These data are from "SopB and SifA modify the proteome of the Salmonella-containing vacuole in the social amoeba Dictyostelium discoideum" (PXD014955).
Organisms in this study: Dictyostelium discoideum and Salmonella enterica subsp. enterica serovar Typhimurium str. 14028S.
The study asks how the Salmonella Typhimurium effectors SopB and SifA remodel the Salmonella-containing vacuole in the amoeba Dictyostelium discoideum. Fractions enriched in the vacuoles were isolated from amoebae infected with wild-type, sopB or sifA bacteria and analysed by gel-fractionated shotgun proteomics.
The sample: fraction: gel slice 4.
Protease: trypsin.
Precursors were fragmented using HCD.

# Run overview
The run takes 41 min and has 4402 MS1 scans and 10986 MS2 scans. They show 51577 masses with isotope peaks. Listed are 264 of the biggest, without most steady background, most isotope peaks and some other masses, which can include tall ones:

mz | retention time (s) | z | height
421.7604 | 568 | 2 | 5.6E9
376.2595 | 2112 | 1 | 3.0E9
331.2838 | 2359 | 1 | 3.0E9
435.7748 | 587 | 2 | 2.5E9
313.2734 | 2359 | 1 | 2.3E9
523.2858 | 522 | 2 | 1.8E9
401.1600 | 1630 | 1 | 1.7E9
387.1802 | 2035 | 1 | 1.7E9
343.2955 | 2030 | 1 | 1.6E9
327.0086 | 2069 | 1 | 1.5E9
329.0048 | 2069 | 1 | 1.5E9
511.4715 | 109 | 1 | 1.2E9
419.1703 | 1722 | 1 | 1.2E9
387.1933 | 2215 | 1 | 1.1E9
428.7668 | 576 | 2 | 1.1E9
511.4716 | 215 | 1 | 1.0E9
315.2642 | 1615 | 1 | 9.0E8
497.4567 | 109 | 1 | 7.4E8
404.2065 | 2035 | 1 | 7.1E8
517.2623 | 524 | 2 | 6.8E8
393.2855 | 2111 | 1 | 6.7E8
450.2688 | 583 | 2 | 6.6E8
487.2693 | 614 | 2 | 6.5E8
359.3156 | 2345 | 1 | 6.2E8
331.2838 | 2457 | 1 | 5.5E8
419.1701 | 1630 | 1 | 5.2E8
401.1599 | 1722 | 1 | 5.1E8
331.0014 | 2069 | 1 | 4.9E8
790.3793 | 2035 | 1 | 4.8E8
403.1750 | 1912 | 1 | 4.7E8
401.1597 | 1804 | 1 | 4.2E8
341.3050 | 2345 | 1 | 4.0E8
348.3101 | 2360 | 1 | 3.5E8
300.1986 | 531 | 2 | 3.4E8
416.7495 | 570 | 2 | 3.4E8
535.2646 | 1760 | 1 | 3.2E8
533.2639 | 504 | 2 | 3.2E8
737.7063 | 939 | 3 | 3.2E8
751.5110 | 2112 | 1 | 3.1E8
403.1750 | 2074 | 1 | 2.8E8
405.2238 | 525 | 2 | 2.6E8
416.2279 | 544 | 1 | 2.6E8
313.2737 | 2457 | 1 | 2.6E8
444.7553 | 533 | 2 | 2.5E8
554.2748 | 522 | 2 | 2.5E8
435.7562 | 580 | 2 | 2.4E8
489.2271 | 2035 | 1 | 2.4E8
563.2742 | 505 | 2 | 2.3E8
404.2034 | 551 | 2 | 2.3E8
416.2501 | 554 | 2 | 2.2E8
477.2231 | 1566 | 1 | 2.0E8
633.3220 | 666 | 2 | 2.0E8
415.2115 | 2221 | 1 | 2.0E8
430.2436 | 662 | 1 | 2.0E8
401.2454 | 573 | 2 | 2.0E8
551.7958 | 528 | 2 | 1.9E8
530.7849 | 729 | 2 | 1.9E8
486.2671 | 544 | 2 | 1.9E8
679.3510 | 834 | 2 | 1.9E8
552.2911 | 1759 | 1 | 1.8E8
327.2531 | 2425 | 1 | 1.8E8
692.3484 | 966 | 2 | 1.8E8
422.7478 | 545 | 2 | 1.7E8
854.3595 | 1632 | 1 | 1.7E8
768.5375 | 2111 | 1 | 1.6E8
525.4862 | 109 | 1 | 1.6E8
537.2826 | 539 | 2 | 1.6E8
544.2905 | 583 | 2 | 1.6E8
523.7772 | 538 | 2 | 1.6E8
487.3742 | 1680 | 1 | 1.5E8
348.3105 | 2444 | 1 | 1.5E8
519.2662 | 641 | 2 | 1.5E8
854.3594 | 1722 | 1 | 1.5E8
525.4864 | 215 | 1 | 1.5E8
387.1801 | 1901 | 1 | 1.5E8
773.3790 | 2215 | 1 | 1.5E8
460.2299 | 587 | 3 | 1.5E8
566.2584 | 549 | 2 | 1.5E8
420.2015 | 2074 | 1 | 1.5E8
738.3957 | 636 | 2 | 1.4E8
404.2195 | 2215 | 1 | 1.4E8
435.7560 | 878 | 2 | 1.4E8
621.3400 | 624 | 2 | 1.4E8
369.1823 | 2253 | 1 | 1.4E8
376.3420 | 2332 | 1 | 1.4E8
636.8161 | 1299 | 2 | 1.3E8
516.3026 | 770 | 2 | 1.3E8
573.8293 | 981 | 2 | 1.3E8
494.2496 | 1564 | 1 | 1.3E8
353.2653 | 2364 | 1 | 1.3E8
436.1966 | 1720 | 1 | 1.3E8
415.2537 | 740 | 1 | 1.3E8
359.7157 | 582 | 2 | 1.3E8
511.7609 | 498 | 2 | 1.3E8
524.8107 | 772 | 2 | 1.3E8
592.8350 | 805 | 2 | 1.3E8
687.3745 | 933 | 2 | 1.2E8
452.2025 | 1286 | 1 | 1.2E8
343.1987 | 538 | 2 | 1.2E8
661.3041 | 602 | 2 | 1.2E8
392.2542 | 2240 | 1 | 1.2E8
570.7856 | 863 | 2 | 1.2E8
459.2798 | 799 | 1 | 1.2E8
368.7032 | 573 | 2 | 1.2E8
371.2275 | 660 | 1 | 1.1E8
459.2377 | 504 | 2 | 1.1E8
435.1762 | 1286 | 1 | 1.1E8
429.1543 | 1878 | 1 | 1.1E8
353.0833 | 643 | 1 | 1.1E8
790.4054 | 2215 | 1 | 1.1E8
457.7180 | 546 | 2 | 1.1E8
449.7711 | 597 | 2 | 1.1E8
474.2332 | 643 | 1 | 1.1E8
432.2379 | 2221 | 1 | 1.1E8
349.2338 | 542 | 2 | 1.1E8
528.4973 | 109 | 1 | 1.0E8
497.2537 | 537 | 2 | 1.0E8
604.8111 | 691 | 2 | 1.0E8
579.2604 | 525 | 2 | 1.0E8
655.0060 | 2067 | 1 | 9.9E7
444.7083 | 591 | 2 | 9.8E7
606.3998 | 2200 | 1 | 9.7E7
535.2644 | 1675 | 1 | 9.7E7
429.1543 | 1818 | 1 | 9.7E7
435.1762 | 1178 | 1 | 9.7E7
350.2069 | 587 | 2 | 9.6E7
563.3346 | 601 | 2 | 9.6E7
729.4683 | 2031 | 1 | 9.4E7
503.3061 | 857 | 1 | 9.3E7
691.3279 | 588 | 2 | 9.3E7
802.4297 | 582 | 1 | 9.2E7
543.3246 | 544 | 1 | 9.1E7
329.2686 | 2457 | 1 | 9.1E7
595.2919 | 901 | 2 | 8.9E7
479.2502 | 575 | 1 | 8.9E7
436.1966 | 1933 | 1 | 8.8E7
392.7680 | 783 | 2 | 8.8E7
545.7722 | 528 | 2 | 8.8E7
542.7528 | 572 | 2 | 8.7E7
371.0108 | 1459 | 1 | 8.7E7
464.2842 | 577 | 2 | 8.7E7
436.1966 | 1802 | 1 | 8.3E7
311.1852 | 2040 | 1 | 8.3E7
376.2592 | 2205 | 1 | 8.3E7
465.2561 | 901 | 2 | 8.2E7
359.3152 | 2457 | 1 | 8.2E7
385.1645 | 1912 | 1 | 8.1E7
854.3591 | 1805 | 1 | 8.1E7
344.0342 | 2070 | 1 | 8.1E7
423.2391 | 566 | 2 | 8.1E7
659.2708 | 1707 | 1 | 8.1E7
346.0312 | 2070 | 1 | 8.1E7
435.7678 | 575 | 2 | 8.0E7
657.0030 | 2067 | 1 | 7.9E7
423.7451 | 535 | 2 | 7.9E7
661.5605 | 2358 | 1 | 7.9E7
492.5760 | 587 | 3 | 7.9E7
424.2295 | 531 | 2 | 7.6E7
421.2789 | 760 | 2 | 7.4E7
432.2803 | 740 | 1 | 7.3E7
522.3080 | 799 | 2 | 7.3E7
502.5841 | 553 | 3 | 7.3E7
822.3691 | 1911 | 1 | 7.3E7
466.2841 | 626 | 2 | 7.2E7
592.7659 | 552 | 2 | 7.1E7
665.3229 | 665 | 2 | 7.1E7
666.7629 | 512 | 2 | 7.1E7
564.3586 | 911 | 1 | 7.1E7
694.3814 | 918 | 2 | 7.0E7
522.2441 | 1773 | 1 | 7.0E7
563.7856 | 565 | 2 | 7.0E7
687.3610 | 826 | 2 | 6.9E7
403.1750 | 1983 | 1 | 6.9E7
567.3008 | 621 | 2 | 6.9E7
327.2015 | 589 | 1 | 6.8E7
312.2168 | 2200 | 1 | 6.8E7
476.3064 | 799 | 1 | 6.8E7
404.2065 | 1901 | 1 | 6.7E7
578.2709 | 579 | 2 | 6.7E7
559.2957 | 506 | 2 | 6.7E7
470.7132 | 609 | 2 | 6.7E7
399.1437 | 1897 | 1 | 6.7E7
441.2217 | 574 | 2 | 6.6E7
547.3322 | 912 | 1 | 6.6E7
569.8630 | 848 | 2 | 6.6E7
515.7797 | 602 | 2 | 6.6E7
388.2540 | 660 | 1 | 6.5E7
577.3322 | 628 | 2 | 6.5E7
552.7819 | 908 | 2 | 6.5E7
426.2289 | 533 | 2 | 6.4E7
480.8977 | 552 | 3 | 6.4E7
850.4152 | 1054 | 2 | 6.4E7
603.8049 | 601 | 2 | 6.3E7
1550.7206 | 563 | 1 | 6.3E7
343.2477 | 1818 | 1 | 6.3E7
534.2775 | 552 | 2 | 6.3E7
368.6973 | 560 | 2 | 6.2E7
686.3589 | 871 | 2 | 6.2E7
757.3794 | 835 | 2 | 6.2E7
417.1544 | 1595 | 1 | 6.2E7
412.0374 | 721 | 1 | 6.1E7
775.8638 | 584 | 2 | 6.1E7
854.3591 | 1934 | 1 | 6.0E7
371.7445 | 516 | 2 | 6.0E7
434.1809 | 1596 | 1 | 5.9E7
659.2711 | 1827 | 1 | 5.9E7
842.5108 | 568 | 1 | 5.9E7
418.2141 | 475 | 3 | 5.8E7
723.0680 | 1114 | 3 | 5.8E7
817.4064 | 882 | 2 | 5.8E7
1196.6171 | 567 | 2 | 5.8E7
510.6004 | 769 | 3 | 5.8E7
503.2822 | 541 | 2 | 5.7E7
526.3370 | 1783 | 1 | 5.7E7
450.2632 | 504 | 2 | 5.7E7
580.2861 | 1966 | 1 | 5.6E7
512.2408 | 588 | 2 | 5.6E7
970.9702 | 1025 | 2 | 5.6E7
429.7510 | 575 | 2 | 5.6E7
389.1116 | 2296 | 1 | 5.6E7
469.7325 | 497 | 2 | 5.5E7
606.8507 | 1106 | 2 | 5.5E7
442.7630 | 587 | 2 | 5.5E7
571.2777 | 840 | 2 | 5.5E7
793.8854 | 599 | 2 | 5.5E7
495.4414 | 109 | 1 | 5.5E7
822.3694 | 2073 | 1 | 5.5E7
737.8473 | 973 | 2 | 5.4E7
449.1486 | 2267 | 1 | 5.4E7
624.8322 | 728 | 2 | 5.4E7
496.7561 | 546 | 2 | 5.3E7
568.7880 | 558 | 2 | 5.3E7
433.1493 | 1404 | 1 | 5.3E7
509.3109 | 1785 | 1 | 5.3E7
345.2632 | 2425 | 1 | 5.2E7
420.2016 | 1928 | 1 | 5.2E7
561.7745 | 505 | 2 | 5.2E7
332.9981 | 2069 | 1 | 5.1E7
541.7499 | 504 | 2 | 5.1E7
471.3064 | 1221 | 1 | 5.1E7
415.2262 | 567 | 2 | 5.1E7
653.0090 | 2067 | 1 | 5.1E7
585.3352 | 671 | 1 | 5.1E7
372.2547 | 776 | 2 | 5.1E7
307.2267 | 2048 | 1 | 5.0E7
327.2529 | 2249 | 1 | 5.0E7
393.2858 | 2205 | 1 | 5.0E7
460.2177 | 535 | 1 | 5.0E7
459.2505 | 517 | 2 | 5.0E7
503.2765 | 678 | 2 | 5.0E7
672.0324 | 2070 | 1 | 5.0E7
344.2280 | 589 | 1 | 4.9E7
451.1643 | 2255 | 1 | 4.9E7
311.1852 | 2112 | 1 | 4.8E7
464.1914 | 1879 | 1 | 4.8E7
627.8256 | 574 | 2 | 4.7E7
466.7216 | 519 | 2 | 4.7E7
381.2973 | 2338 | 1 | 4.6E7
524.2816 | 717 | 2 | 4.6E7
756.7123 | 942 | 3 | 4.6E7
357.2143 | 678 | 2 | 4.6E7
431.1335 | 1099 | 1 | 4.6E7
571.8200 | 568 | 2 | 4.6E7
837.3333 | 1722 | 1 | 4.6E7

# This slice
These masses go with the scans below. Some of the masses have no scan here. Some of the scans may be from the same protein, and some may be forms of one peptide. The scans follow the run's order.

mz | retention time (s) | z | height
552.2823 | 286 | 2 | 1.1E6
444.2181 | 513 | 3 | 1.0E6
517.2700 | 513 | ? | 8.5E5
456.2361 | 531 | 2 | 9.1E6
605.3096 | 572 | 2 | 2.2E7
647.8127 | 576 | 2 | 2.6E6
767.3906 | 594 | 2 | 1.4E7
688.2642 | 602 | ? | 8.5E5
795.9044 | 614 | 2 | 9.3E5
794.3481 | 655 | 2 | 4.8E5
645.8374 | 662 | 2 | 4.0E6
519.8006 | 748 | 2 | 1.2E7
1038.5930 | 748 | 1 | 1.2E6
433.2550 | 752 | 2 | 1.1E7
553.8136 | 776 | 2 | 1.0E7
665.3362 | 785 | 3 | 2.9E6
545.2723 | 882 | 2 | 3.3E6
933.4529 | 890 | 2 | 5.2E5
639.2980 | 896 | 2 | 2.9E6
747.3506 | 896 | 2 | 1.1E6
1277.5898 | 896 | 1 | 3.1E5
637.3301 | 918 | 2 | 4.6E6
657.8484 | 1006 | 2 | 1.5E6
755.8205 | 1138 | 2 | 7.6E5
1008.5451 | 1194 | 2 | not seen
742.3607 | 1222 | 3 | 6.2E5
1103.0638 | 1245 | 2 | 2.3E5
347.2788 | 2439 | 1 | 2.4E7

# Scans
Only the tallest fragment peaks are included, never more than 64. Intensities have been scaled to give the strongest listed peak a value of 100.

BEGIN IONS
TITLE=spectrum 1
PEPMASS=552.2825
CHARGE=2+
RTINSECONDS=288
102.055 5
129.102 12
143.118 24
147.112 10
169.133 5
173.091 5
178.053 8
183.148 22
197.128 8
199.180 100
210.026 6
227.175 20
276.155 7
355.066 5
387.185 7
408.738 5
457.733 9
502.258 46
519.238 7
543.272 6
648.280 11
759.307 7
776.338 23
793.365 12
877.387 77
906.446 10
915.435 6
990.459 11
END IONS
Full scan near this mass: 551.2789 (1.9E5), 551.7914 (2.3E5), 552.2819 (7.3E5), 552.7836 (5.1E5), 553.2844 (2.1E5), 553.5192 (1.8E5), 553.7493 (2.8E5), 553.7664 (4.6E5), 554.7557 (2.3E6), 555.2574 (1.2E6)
What it could be:
  IITQENEEK, almost certain
Peak identities: 147.11 = y1 | 276.16 = y2 | 519.24 = y4 | 648.28 = y5 | 776.34 = y6 | 877.39 = y7 | 990.46 = y8 | 227.18 = b2 | 129.10 = y1-H2O | 387.19 = y3-H2O | 759.31 = y6-NH3 | 199.18 = a2 | 543.27 = prec-H2O++ | 102.06 = imm(E)

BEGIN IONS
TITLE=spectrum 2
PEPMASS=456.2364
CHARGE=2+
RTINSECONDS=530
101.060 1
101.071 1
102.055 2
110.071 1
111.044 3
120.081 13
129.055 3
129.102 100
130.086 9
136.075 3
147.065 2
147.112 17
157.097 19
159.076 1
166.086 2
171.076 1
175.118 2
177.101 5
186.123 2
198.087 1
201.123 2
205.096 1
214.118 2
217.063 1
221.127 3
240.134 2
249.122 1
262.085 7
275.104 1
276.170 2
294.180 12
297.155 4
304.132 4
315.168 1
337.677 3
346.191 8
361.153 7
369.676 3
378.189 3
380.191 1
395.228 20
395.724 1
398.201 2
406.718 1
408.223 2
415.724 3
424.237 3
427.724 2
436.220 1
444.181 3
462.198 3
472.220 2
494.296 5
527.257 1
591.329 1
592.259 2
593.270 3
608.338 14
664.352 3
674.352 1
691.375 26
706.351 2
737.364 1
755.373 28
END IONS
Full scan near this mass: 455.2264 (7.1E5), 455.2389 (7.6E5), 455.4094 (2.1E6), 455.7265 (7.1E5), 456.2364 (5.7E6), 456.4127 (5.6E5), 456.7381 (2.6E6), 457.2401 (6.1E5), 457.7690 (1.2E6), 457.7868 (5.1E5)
What it could be:
  GVM[Oxidation]NVTFK, almost certain
Peak identities: 147.11 = y1 | 294.18 = y2 | 395.23 = y3 | 494.30 = y4 | 608.34 = y5 | 755.37 = y6 | 378.19 = y6++ | 427.72 = y7++ | 157.10 = b2 | 304.13 = b3 | 130.09 = y1-NH3 | 276.17 = y2-H2O | 691.38 = y6-CH4SO | 737.36 = y6-H2O | 346.19 = y6-CH4SO++ | 369.68 = y6-NH3++ | 395.72 = y7-CH4SO++ | 240.13 = b3-CH4SO | 129.10 = a2 | 424.24 = prec-CH4SO++ | 186.12 = NV-CO internal | 201.12 = VT internal | 214.12 = NV internal | 221.13 = TF-CO internal | 249.12 = TF internal | 262.09 = M[Oxidation]N internal | 361.15 = VM[Oxidation]N internal | 462.20 = M[Oxidation]NVT internal | 120.08 = imm(F)

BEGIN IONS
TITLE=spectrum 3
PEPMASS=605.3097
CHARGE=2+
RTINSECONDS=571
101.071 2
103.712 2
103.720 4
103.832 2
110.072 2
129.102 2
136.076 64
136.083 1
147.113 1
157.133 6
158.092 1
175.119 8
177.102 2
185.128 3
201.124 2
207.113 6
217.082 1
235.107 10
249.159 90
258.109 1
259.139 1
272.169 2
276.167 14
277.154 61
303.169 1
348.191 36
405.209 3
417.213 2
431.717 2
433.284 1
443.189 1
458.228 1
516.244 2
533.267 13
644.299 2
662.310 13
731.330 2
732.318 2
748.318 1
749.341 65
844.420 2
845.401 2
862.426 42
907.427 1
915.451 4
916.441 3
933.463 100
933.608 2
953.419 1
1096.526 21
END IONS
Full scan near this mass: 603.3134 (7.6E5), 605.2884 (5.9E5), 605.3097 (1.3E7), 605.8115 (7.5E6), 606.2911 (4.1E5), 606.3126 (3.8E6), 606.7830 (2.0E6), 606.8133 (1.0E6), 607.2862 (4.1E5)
What it could be:
  IYALSEQETR, almost certain
Peak identities: 175.12 = y1 | 276.17 = y2 | 405.21 = y3 | 533.27 = y4 | 662.31 = y5 | 749.34 = y6 | 862.43 = y7 | 431.72 = y7++ | 933.46 = y8 | 1096.53 = y9 | 277.15 = b2 | 348.19 = b3 | 158.09 = y1-NH3 | 516.24 = y4-NH3 | 644.30 = y5-H2O | 731.33 = y6-H2O | 732.32 = y6-NH3 | 844.42 = y7-H2O | 845.40 = y7-NH3 | 915.45 = y8-H2O | 458.23 = y8-H2O++ | 916.44 = b8-H2O | 249.16 = a2 | 157.13 = AL-CO internal | 185.13 = AL internal | 201.12 = LS internal | 207.11 = YA-CO internal | 217.08 = SE internal | 235.11 = YA internal | 258.11 = EQ internal | 101.07 = imm(Q) | 136.08 = imm(Y)

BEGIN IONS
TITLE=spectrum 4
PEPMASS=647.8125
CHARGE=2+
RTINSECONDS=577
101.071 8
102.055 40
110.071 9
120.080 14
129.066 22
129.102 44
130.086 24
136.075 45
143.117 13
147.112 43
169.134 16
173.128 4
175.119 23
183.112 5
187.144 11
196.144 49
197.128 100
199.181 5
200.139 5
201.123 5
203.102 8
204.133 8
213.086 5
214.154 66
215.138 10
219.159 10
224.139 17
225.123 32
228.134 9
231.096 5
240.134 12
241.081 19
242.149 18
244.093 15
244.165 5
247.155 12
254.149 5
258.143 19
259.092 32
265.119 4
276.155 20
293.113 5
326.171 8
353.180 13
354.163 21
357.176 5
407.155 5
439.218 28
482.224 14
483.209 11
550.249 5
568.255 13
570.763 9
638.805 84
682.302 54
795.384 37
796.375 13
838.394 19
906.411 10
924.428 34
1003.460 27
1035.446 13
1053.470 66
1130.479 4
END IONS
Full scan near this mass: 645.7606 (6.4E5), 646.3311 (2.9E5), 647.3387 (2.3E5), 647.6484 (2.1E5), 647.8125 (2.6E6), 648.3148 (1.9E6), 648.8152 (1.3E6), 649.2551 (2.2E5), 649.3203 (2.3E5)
What it could be:
  QIEEINEYEK, almost certain
Peak identities: 147.11 = y1 | 276.16 = y2 | 439.22 = y3 | 568.26 = y4 | 682.30 = y5 | 795.38 = y6 | 924.43 = y7 | 1053.47 = y8 | 242.15 = b2 | 129.10 = y1-H2O | 130.09 = y1-NH3 | 258.14 = y2-H2O | 550.25 = y4-H2O | 906.41 = y7-H2O | 224.14 = b2-H2O | 225.12 = b2-NH3 | 353.18 = b3-H2O | 354.16 = b3-NH3 | 482.22 = b4-H2O | 483.21 = b4-NH3 | 838.39 = b7-H2O | 101.07 = a1 | 214.15 = a2 | 638.81 = prec-H2O++ | 200.14 = IN-CO internal | 228.13 = IN internal | 231.10 = EE-CO internal | 241.08 = EE-H2O internal | 244.09 = NE internal | 259.09 = EE internal | 265.12 = EY-CO internal | 293.11 = EY internal | 357.18 = EIN internal | 407.16 = NEY internal | 102.06 = imm(E) | 136.08 = imm(Y)

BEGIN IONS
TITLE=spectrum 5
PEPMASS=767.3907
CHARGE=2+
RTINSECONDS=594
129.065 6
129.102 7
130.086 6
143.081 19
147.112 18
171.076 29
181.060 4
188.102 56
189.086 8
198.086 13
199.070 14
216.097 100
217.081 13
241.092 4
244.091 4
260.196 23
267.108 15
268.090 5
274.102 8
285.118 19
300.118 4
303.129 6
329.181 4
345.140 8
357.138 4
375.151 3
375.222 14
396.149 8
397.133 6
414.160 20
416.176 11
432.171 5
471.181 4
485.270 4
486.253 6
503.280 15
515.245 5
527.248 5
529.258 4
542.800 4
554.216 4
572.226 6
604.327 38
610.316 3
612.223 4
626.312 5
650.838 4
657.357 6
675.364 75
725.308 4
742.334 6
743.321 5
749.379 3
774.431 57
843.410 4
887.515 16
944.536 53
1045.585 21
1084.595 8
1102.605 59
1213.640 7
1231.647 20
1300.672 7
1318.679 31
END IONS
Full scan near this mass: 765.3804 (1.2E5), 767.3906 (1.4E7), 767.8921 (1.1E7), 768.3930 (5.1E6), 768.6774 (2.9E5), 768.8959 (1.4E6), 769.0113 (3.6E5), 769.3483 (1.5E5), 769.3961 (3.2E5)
What it could be:
  NTSEGTGLVATQDIK, almost certain
Peak identities: 147.11 = y1 | 260.20 = y2 | 375.22 = y3 | 503.28 = y4 | 604.33 = y5 | 675.36 = y6 | 774.43 = y7 | 887.52 = y8 | 944.54 = y9 | 1045.59 = y10 | 1102.61 = y11 | 1231.65 = y12 | 1318.68 = y13 | 216.10 = b2 | 303.13 = b3 | 432.17 = b4 | 129.10 = y1-H2O | 130.09 = y1-NH3 | 485.27 = y4-H2O | 486.25 = y4-NH3 | 657.36 = y6-H2O | 1084.60 = y11-H2O | 542.80 = y11-H2O++ | 1213.64 = y12-H2O | 1300.67 = y13-H2O | 650.84 = y13-H2O++ | 198.09 = b2-H2O | 199.07 = b2-NH3 | 285.12 = b3-H2O | 414.16 = b4-H2O | 471.18 = b5-H2O | 572.23 = b6-H2O | 742.33 = b8-H2O | 743.32 = b8-NH3 | 188.10 = a2 | 171.08 = TS-H2O internal | 189.09 = TS internal | 217.08 = SE internal | 244.09 = QD internal | 274.10 = SEG internal | 329.18 = GTGL internal | 345.14 = TQD internal | 375.15 = TSEG internal | 416.18 = ATQD internal

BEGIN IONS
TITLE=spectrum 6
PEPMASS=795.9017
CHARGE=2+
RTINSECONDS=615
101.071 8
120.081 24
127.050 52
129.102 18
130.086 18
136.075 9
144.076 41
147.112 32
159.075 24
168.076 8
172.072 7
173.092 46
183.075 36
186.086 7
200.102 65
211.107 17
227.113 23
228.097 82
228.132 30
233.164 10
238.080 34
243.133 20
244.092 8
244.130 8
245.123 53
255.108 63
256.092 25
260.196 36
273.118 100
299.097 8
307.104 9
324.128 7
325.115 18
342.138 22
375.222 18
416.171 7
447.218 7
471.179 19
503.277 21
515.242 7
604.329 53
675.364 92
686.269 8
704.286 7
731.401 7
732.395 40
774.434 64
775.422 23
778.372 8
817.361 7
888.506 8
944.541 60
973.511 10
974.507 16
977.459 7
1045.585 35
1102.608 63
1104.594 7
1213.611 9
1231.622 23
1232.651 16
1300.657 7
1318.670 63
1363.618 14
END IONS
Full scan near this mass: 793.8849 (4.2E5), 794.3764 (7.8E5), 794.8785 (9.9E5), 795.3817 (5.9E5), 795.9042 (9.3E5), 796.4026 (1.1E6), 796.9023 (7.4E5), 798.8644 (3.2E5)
Relative to scan 5, this peptide measures about 57.02 Da heavier. Recurring here: scan 5's y4, y5, y6, y7, y9, y10, y11 and y13. Shifted by that mass: scan 5's b2 to 273.12.
What it could be:
  [Carbamidomethyl]-NTSEGTGLVATQDIK, more likely than not
Peak identities: 147.11 = y1 | 260.20 = y2 | 375.22 = y3 | 503.28 = y4 | 604.33 = y5 | 675.36 = y6 | 774.43 = y7 | 944.54 = y9 | 1045.59 = y10 | 1102.61 = y11 | 1318.67 = y13 | 172.07 = b1 | 273.12 = b2 | 704.29 = b7 | 817.36 = b8 | 129.10 = y1-H2O | 130.09 = y1-NH3 | 1300.66 = y13-H2O | 255.11 = b2-H2O | 256.09 = b2-NH3 | 342.14 = b3-H2O | 471.18 = b4-H2O | 686.27 = b7-H2O | 144.08 = a1 | 245.12 = a2 | 159.08 = GT internal | 173.09 = AT internal | 244.09 = QD internal | 101.07 = imm(Q)

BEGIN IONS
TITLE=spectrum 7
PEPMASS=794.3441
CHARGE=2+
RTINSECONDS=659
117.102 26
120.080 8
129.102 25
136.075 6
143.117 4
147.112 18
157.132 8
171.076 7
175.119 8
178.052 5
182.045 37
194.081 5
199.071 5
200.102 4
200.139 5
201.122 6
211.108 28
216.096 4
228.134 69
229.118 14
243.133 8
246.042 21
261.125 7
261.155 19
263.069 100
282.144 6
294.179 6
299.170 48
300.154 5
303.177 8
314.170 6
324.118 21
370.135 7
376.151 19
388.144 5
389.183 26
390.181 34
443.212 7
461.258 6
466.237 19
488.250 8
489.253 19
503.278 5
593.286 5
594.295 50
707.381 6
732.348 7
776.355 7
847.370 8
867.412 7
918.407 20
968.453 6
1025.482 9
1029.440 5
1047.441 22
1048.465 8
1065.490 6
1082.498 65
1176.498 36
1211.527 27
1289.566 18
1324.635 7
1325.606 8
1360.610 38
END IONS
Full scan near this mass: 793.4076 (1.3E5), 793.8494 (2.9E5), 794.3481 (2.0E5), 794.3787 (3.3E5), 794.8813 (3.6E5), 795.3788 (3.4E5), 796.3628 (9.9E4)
What it could be:
  DM[Oxidation]LEGGTC[Carbamidomethyl]IQYGAR isolated at M+1, highly likely
Peak identities: 175.12 = y1 | 303.18 = y3 | 466.24 = y4 | 594.30 = y5 | 707.38 = y6 | 867.41 = y7 | 968.45 = y8 | 1025.48 = y9 | 1082.50 = y10 | 1211.53 = y11 | 1324.64 = y12 | 263.07 = b2 | 376.15 = b3 | 1065.49 = y10-NH3 | 199.07 = b2-CH4SO | 216.10 = GGT internal | 282.14 = LEG-H2O internal | 300.15 = LEG internal | 136.08 = imm(Y)

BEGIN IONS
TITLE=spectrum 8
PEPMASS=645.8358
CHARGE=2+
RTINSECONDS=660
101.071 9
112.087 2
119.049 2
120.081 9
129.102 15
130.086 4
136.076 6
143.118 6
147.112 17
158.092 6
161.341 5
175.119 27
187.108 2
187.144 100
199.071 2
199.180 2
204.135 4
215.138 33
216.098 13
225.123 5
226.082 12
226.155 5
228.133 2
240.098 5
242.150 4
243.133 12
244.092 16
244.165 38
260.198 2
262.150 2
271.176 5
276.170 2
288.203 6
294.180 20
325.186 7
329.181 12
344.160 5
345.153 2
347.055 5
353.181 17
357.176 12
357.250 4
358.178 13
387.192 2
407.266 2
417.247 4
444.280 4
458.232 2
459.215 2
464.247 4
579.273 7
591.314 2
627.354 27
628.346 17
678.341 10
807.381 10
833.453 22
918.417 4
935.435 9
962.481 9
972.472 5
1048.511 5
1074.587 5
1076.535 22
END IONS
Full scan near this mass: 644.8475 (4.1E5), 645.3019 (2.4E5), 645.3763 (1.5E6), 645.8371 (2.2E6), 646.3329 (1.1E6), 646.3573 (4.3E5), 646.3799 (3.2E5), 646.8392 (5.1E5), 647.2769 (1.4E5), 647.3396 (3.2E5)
What it could be:
  TINEGGFQSIPK, almost certain
Peak identities: 147.11 = y1 | 244.17 = y2 | 357.25 = y3 | 444.28 = y4 | 833.45 = y8 | 1076.54 = y10 | 215.14 = b2 | 329.18 = b3 | 129.10 = y1-H2O | 130.09 = y1-NH3 | 226.16 = y2-H2O | 187.14 = a2 | 216.10 = QS internal | 226.08 = NE-H2O internal | 228.13 = IN internal | 244.09 = NE internal | 357.18 = INE internal | 101.07 = imm(Q) | 120.08 = imm(F)

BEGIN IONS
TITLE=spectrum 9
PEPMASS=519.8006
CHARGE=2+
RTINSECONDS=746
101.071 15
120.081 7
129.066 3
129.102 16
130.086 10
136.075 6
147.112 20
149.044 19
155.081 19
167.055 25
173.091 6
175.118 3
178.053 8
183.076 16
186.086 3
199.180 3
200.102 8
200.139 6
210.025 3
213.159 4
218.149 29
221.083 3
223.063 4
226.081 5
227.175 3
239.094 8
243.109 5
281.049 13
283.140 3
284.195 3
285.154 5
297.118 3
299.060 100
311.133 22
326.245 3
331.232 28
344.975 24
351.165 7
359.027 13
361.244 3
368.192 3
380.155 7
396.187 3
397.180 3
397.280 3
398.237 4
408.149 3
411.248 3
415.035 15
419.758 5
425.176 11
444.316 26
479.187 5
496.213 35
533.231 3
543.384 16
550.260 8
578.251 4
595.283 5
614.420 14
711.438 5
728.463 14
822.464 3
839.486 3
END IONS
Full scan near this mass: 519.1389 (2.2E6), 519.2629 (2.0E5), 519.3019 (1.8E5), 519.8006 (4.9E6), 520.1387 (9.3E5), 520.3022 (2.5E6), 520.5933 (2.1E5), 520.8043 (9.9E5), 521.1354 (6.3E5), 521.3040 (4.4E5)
What it could be:
  [Gln->pyro-Glu]-QAQNAVILAK, almost certain
Peak identities: 147.11 = y1 | 218.15 = y2 | 331.23 = y3 | 444.32 = y4 | 543.38 = y5 | 614.42 = y6 | 728.46 = y7 | 183.08 = b2 | 311.13 = b3 | 425.18 = b4 | 496.21 = b5 | 595.28 = b6 | 129.10 = y1-H2O | 130.09 = y1-NH3 | 200.14 = y2-H2O | 711.44 = y7-NH3 | 408.15 = b4-NH3 | 479.19 = b5-NH3 | 578.25 = b6-NH3 | 155.08 = a2 | 283.14 = a3 | 397.18 = a4 | 186.09 = NA internal | 199.18 = IL-CO internal | 200.10 = AQ internal | 213.16 = VI internal | 227.18 = IL internal | 243.11 = QN internal | 284.20 = AVI internal | 285.15 = NAV internal | 326.25 = VIL internal | 397.28 = AVIL internal | 398.24 = NAVI internal | 101.07 = imm(Q)

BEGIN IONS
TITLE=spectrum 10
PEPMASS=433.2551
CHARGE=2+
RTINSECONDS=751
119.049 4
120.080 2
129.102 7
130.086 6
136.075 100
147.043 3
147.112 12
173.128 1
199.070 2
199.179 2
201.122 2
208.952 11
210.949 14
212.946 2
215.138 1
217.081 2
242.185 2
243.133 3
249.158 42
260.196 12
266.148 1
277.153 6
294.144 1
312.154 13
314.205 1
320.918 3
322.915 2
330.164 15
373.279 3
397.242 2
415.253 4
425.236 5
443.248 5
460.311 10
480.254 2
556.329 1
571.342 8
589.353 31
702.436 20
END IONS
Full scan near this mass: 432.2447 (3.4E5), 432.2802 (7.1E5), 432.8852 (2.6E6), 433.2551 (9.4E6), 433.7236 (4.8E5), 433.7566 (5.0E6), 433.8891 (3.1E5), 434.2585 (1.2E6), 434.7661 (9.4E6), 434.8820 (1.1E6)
What it could be:
  YLESLIK, almost certain
Peak identities: 147.11 = y1 | 260.20 = y2 | 373.28 = y3 | 460.31 = y4 | 589.35 = y5 | 702.44 = y6 | 277.15 = b2 | 129.10 = y1-H2O | 130.09 = y1-NH3 | 242.19 = y2-H2O | 571.34 = y5-H2O | 249.16 = a2 | 173.13 = SL-CO internal | 199.07 = ES-H2O internal | 201.12 = SL internal | 215.14 = LE-CO internal | 217.08 = ES internal | 243.13 = LE internal | 312.15 = LES-H2O internal | 314.21 = SLI internal | 330.16 = LES internal | 443.25 = LESL internal | 136.08 = imm(Y)

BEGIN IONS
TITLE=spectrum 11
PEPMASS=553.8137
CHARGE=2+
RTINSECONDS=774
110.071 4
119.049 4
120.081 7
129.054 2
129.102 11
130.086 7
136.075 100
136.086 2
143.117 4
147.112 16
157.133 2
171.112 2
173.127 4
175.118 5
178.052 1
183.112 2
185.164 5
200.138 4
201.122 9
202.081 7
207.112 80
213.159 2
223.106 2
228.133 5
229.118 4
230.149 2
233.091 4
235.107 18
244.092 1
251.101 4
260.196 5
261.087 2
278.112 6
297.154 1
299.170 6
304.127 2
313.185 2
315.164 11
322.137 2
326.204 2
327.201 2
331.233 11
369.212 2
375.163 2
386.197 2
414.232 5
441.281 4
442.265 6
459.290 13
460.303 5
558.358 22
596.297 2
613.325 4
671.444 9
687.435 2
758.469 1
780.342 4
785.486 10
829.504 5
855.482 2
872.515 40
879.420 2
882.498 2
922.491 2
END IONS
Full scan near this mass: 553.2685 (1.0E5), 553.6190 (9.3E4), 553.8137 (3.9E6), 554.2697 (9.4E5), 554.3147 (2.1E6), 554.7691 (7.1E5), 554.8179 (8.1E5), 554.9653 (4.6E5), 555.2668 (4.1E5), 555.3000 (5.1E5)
What it could be:
  AYSNLVQALK, almost certain
Peak identities: 147.11 = y1 | 260.20 = y2 | 331.23 = y3 | 459.29 = y4 | 558.36 = y5 | 671.44 = y6 | 785.49 = y7 | 872.52 = y8 | 235.11 = b2 | 322.14 = b3 | 129.10 = y1-H2O | 130.09 = y1-NH3 | 441.28 = y4-H2O | 442.27 = y4-NH3 | 855.48 = y8-NH3 | 304.13 = b3-H2O | 207.11 = a2 | 185.16 = LV-CO internal | 200.14 = NL-CO internal | 202.08 = SN internal | 213.16 = LV internal | 223.11 = YS-CO internal | 228.13 = NL internal | 233.09 = YS-H2O internal | 251.10 = YS internal | 297.15 = SNL-H2O internal | 299.17 = VQA internal | 313.19 = QAL internal | 315.16 = SNL internal | 327.20 = NLV internal | 414.23 = SNLV internal | 136.08 = imm(Y)

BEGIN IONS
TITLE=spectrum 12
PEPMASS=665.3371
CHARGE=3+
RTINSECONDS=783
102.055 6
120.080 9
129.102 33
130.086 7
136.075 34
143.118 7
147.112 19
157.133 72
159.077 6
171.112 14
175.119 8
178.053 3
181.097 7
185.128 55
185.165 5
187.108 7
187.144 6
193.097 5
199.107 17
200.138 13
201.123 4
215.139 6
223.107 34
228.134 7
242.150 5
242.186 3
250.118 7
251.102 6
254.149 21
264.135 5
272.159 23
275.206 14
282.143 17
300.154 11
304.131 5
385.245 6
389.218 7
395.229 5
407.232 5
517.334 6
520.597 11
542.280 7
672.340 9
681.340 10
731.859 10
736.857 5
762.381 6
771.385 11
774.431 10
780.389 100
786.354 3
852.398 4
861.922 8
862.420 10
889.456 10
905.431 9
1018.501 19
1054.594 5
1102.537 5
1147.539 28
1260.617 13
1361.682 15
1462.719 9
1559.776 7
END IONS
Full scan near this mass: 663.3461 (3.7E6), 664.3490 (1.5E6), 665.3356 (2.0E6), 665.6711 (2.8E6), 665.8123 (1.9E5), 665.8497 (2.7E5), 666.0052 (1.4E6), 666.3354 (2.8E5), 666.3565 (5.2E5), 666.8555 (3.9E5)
What it could be:
  LASYPTTLEEDEQELKK, almost certain
Peak identities: 147.11 = y1 | 275.21 = y2 | 517.33 = y4 | 774.43 = y6 | 889.46 = y7 | 1018.50 = y8 | 1147.54 = y9 | 1260.62 = y10 | 1361.68 = y11 | 681.34 = y11++ | 1462.72 = y12 | 731.86 = y12++ | 1559.78 = y13 | 780.39 = y13++ | 861.92 = y14++ | 905.43 = y15++ | 185.13 = b2 | 272.16 = b3 | 129.10 = y1-H2O | 130.09 = y1-NH3 | 672.34 = y11-H2O++ | 771.39 = y13-H2O++ | 254.15 = b3-H2O | 157.13 = a2 | 159.08 = AS internal | 171.11 = PT-CO internal | 181.10 = PT-H2O internal | 187.14 = TL-CO internal | 199.11 = PT internal | 215.14 = TL internal | 223.11 = SY-CO internal | 242.19 = LK internal | 251.10 = SY internal | 282.14 = PTT-H2O internal | 300.15 = PTT internal | 542.28 = PTTLE internal | 102.06 = imm(E) | 136.08 = imm(Y) | 862.42 = y14++ isotope

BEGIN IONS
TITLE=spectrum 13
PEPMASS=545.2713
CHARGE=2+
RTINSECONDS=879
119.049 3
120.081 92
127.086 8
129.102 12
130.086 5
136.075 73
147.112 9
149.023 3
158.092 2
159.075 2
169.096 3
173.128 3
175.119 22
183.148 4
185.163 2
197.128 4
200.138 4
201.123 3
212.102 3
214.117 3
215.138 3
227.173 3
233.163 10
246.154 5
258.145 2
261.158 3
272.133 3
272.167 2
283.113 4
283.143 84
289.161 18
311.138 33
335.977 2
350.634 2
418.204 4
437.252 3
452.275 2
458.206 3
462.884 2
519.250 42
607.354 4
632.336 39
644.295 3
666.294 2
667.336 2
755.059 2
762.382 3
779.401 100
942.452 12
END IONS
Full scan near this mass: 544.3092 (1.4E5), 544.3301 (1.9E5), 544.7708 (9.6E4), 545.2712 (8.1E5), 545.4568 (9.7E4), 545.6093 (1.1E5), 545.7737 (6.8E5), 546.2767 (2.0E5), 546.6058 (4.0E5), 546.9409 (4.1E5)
What it could be:
  FYFLTENR, almost certain
Peak identities: 175.12 = y1 | 289.16 = y2 | 418.20 = y3 | 519.25 = y4 | 632.34 = y5 | 779.40 = y6 | 311.14 = b2 | 458.21 = b3 | 158.09 = y1-NH3 | 272.13 = y2-NH3 | 762.38 = y6-NH3 | 283.14 = a2 | 197.13 = LT-H2O internal | 215.14 = LT internal | 233.16 = FL-CO internal | 261.16 = FL internal | 120.08 = imm(F) | 136.08 = imm(Y)

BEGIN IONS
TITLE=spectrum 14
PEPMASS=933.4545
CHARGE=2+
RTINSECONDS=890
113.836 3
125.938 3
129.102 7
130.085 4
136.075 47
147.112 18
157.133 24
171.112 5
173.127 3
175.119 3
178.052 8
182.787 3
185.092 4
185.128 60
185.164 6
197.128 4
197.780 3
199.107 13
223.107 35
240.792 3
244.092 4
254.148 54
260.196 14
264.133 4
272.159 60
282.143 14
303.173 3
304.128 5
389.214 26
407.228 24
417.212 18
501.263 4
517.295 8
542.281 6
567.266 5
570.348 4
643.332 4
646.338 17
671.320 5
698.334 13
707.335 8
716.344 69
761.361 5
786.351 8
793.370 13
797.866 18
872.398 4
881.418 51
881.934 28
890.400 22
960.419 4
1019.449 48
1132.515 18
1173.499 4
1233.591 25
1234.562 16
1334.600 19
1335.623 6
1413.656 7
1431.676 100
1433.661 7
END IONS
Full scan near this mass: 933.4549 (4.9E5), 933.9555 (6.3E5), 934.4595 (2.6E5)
Compared with scan 12, the neutral mass is about 128.10 Da lighter. Shared peaks include that scan's b2, b3 and y1. Moved by the same mass: that scan's y6 to 646.34 (y5 here), y7 to 761.36 (y6 here), y8 to 890.40 (y7 here), y9 to 1019.45 (y8 here), y11 to 1233.59 (y10 here).
What it could be:
  LASYPTTLEEDEQELK, almost certain
Peak identities: 147.11 = y1 | 260.20 = y2 | 517.30 = y4 | 646.34 = y5 | 761.36 = y6 | 890.40 = y7 | 1019.45 = y8 | 1233.59 = y10 | 1431.68 = y12 | 716.34 = y12++ | 797.87 = y13++ | 185.13 = b2 | 272.16 = b3 | 129.10 = y1-H2O | 130.09 = y1-NH3 | 872.40 = y7-H2O | 1413.66 = y12-H2O | 707.34 = y12-H2O++ | 254.15 = b3-H2O | 417.21 = b4-H2O | 157.13 = a2 | 171.11 = PT-CO internal | 199.11 = PT internal | 542.28 = PTTLE internal | 671.32 = PTTLEE internal | 136.08 = imm(Y)

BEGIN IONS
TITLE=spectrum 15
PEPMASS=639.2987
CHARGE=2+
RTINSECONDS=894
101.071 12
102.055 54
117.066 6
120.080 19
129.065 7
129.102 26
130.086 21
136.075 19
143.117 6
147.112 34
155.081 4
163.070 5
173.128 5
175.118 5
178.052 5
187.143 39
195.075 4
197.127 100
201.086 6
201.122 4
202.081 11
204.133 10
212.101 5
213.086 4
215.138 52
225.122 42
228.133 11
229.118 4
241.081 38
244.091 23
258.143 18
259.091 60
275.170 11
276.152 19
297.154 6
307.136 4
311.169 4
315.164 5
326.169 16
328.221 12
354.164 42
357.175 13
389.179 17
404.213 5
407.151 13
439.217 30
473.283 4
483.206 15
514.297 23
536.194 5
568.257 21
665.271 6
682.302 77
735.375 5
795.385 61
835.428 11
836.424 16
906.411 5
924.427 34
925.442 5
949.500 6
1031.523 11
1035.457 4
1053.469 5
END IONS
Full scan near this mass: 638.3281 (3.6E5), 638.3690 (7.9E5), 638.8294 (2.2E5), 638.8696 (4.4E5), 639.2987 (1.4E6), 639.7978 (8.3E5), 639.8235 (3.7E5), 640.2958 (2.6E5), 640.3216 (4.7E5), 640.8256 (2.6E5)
Relative to scan 4, the neutral mass is about 17.03 Da lighter. Shared peaks include scan 4's y1, y2, y3, y4, y5, y6, y7 and y8. Shifted by that mass: scan 4's b2 to 225.12.
What it could be:
  [Gln->pyro-Glu]-QIEEINEYEK, almost certain
Peak identities: 147.11 = y1 | 276.15 = y2 | 439.22 = y3 | 568.26 = y4 | 682.30 = y5 | 795.39 = y6 | 924.43 = y7 | 1053.47 = y8 | 225.12 = b2 | 354.16 = b3 | 483.21 = b4 | 129.10 = y1-H2O | 130.09 = y1-NH3 | 258.14 = y2-H2O | 665.27 = y5-NH3 | 906.41 = y7-H2O | 1035.46 = y8-H2O | 197.13 = a2 | 326.17 = a3 | 228.13 = IN internal | 241.08 = EE-H2O internal | 244.09 = NE internal | 259.09 = EE internal | 357.18 = EIN internal | 407.15 = NEY internal | 536.19 = NEYE internal | 101.07 = imm(Q) | 102.06 = imm(E) | 136.08 = imm(Y)

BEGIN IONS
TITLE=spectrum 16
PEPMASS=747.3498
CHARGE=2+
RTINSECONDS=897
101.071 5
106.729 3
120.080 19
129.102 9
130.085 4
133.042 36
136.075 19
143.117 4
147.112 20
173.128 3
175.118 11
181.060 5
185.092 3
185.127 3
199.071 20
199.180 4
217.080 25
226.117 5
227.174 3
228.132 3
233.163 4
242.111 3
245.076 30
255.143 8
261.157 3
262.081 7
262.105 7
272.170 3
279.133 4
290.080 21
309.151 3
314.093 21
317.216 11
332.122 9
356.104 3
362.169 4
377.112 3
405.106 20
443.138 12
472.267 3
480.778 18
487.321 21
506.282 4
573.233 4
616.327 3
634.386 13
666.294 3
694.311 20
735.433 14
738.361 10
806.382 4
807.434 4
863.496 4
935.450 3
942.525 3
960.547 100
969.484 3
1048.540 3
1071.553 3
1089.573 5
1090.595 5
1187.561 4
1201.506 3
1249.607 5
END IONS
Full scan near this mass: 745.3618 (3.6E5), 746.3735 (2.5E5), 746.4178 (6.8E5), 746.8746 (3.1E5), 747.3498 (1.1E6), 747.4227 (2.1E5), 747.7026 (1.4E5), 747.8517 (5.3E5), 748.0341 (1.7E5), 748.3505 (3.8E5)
What it could be:
  DEC[Carbamidomethyl]EPQTFGLGIK, almost certain
Peak identities: 147.11 = y1 | 317.22 = y3 | 487.32 = y5 | 634.39 = y6 | 735.43 = y7 | 863.50 = y8 | 960.55 = y9 | 480.78 = y9++ | 1089.57 = y10 | 1249.61 = y11 | 245.08 = b2 | 405.11 = b3 | 129.10 = y1-H2O | 130.09 = y1-NH3 | 942.53 = y9-H2O | 472.27 = y9-NH3++ | 217.08 = a2 | 377.11 = a3 | 226.12 = PQ internal | 228.13 = GLG internal | 290.08 = EC[Carbamidomethyl] internal | 101.07 = imm(Q) | 120.08 = imm(F) | 133.04 = imm(C(cam))

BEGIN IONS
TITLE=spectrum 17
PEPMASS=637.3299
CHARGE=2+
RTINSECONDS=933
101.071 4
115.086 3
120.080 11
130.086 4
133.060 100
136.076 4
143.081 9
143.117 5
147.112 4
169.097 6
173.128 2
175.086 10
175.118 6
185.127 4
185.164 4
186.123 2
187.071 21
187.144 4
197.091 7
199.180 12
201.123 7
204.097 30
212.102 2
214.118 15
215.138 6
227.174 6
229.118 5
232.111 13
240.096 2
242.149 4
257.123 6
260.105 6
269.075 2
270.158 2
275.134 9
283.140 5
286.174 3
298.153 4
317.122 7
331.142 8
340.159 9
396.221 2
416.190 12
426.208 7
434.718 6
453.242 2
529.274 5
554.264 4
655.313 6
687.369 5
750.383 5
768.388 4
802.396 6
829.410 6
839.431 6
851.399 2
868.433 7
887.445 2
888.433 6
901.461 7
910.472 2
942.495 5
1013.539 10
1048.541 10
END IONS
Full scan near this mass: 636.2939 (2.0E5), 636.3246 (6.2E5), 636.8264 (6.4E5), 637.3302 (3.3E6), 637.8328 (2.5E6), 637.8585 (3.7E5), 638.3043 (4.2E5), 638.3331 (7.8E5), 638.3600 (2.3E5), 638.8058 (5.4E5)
What it could be: none found

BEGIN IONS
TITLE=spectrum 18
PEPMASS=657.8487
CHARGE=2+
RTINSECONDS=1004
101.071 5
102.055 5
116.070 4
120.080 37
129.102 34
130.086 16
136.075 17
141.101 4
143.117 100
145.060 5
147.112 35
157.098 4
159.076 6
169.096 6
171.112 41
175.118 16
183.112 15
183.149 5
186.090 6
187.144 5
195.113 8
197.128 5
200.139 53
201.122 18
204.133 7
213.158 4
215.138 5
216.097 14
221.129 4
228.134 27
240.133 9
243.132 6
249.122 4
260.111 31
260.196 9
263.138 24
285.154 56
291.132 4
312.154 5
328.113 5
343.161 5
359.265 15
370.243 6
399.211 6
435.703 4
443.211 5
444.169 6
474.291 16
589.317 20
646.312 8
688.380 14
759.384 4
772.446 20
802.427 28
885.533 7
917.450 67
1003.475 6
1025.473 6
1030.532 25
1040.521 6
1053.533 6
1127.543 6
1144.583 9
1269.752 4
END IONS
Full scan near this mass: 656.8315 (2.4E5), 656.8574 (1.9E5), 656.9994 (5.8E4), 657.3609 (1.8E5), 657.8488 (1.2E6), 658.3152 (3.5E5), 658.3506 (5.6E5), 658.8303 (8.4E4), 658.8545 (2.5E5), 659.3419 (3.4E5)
What it could be:
  GLNLDNVDDVLK, almost certain
Peak identities: 147.11 = y1 | 260.20 = y2 | 359.27 = y3 | 474.29 = y4 | 589.32 = y5 | 688.38 = y6 | 802.43 = y7 | 917.45 = y8 | 1030.53 = y9 | 1144.58 = y10 | 171.11 = b2 | 285.15 = b3 | 129.10 = y1-H2O | 130.09 = y1-NH3 | 1127.54 = y10-NH3 | 143.12 = a2 | 200.14 = LN-CO internal | 213.16 = VL internal | 228.13 = LN internal | 343.16 = NLD internal | 443.21 = DDVL internal | 444.17 = DNVD internal

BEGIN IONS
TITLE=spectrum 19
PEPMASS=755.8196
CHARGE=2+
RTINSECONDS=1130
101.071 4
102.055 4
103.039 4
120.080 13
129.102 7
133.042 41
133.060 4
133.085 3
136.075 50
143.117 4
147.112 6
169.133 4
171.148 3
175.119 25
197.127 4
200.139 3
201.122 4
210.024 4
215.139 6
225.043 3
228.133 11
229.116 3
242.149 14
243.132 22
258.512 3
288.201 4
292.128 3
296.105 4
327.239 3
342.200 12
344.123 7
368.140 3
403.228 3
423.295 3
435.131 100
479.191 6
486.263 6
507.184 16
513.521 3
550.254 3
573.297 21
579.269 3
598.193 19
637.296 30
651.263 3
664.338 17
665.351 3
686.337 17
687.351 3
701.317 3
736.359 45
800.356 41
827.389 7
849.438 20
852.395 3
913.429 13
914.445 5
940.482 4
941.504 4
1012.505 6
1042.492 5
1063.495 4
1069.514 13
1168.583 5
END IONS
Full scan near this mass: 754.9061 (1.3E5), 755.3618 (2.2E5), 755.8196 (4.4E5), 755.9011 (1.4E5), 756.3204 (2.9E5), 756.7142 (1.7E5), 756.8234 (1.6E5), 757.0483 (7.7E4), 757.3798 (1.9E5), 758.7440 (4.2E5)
What it could be:
  [Gln->pyro-Glu]-QYC[Carbamidomethyl]YLYSM[Oxidation]IDR, more likely than not
Peak identities: 175.12 = y1 | 403.23 = y3 | 637.30 = y5 | 800.36 = y6 | 435.13 = b3 | 598.19 = b4 | 486.26 = y4-CH4SO | 573.30 = y5-CH4SO | 736.36 = y6-CH4SO | 849.44 = y7-CH4SO | 1012.51 = y8-CH4SO | 101.07 = imm(Q) | 133.04 = imm(C(cam)) | 136.08 = imm(Y)

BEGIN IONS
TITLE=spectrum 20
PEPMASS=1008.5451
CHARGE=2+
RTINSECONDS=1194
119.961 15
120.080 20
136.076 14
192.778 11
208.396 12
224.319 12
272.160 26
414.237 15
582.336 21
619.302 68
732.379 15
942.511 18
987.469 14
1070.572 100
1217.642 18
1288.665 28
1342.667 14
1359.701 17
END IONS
What it could be:
  TGILAAEAAFPQLISQQEK isolated at M+1, highly likely
Peak identities: 619.30 = y5 | 732.38 = y6 | 1070.57 = y9 | 1217.64 = y10 | 1288.67 = y11 | 1359.70 = y12 | 272.16 = b3 | 1342.67 = y12-NH3 | 120.08 = imm(F)

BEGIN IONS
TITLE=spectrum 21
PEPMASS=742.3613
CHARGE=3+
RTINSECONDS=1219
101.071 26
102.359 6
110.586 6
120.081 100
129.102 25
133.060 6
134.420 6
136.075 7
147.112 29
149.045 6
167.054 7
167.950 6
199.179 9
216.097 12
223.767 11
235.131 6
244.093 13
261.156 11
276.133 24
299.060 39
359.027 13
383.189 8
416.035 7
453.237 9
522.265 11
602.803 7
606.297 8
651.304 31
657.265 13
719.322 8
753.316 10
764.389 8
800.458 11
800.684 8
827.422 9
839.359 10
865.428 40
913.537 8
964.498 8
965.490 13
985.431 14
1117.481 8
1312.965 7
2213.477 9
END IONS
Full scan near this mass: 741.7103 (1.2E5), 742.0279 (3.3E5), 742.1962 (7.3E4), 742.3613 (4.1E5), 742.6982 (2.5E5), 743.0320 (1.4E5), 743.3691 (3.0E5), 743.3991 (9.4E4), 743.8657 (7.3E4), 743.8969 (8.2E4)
What it could be:
  IGPDC[Carbamidomethyl]NLSQFQVTLENFNK isolated at M+1, almost certain
Peak identities: 147.11 = y1 | 261.16 = y2 | 522.27 = y4 | 651.30 = y5 | 764.39 = y6 | 865.43 = y7 | 964.50 = y8 | 383.19 = b4 | 657.27 = b6 | 985.43 = b9 | 129.10 = y1-H2O | 753.32 = b7-NH3 | 839.36 = b8-H2O | 216.10 = SQ internal | 244.09 = EN internal | 276.13 = QF internal | 101.07 = imm(Q) | 120.08 = imm(F)

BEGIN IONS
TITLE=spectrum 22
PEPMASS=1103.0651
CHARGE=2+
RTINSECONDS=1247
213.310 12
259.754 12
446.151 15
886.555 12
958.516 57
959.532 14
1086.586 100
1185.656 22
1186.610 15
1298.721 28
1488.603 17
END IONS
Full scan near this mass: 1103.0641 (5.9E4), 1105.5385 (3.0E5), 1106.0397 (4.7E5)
What it could be:
  DSDQFDVVIVGAGPSGLSTAIR isolated at M+1, about even
Peak identities: 958.52 = y10 | 1086.59 = y12 | 1185.66 = y13 | 1298.72 = y14 | 446.15 = b4

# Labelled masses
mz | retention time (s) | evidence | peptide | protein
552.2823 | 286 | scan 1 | IITQENEEK | cnrI
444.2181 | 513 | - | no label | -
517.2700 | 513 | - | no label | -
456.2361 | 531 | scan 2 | GVM[Oxidation]NVTFK | cnrI
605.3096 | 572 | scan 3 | IYALSEQETR | cnrI
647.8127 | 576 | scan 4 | QIEEINEYEK | cnrI
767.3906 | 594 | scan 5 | NTSEGTGLVATQDIK | cnrI
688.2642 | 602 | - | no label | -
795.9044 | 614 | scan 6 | [Carbamidomethyl]-NTSEGTGLVATQDIK (uncertain) | cnrI, if the peptide is right
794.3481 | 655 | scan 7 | DM[Oxidation]LEGGTC[Carbamidomethyl]IQYGAR isolated at M+1 | etfdh
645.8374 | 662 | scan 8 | TINEGGFQSIPK | etfdh
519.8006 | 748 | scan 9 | [Gln->pyro-Glu]-QAQNAVILAK | cnrI
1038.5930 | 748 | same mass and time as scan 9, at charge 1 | [Gln->pyro-Glu]-QAQNAVILAK | cnrI
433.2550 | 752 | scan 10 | YLESLIK | cnrI
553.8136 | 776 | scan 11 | AYSNLVQALK | cnrI
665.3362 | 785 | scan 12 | LASYPTTLEEDEQELKK | cnrI
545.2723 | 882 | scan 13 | FYFLTENR | etfdh
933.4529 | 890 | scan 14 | LASYPTTLEEDEQELK | cnrI
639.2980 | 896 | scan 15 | [Gln->pyro-Glu]-QIEEINEYEK | cnrI
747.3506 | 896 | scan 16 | DEC[Carbamidomethyl]EPQTFGLGIK | etfdh
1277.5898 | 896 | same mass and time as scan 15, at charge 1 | [Gln->pyro-Glu]-QIEEINEYEK | cnrI
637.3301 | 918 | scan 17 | no label | -
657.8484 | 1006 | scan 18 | GLNLDNVDDVLK | forA
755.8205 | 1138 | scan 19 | [Gln->pyro-Glu]-QYC[Carbamidomethyl]YLYSM[Oxidation]IDR (uncertain) | cnrI, if the peptide is right
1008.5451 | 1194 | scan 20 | TGILAAEAAFPQLISQQEK isolated at M+1 | etfdh
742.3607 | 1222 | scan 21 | IGPDC[Carbamidomethyl]NLSQFQVTLENFNK isolated at M+1 | cnrI
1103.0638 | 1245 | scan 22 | DSDQFDVVIVGAGPSGLSTAIR isolated at M+1 (uncertain) | etfdh, if the peptide is right
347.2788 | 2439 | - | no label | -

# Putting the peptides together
- Scans 1, 2, 3, 4, 5, 9, 10, 11, 12, 14, 15 and 21: 11 peptides of protein-histidine N-methyltransferase (cnrI, Q55D68). These scans cover residues 11-20, 22-40, 43-52, 94-108, 384-393, 421-439, 442-458, 484-490 and 492-499 of its 567 residues. Scans 6 and 19 may belong here too.
- Scans 7, 8, 13, 16 and 20: 5 peptides of Electron transfer flavoprotein-ubiquinone oxidoreductase, mitochondrial (etfdh, Q54XM6). These scans cover residues 135-142, 250-262, 335-360 and 390-408 of its 606 residues. Scan 22 may belong here too.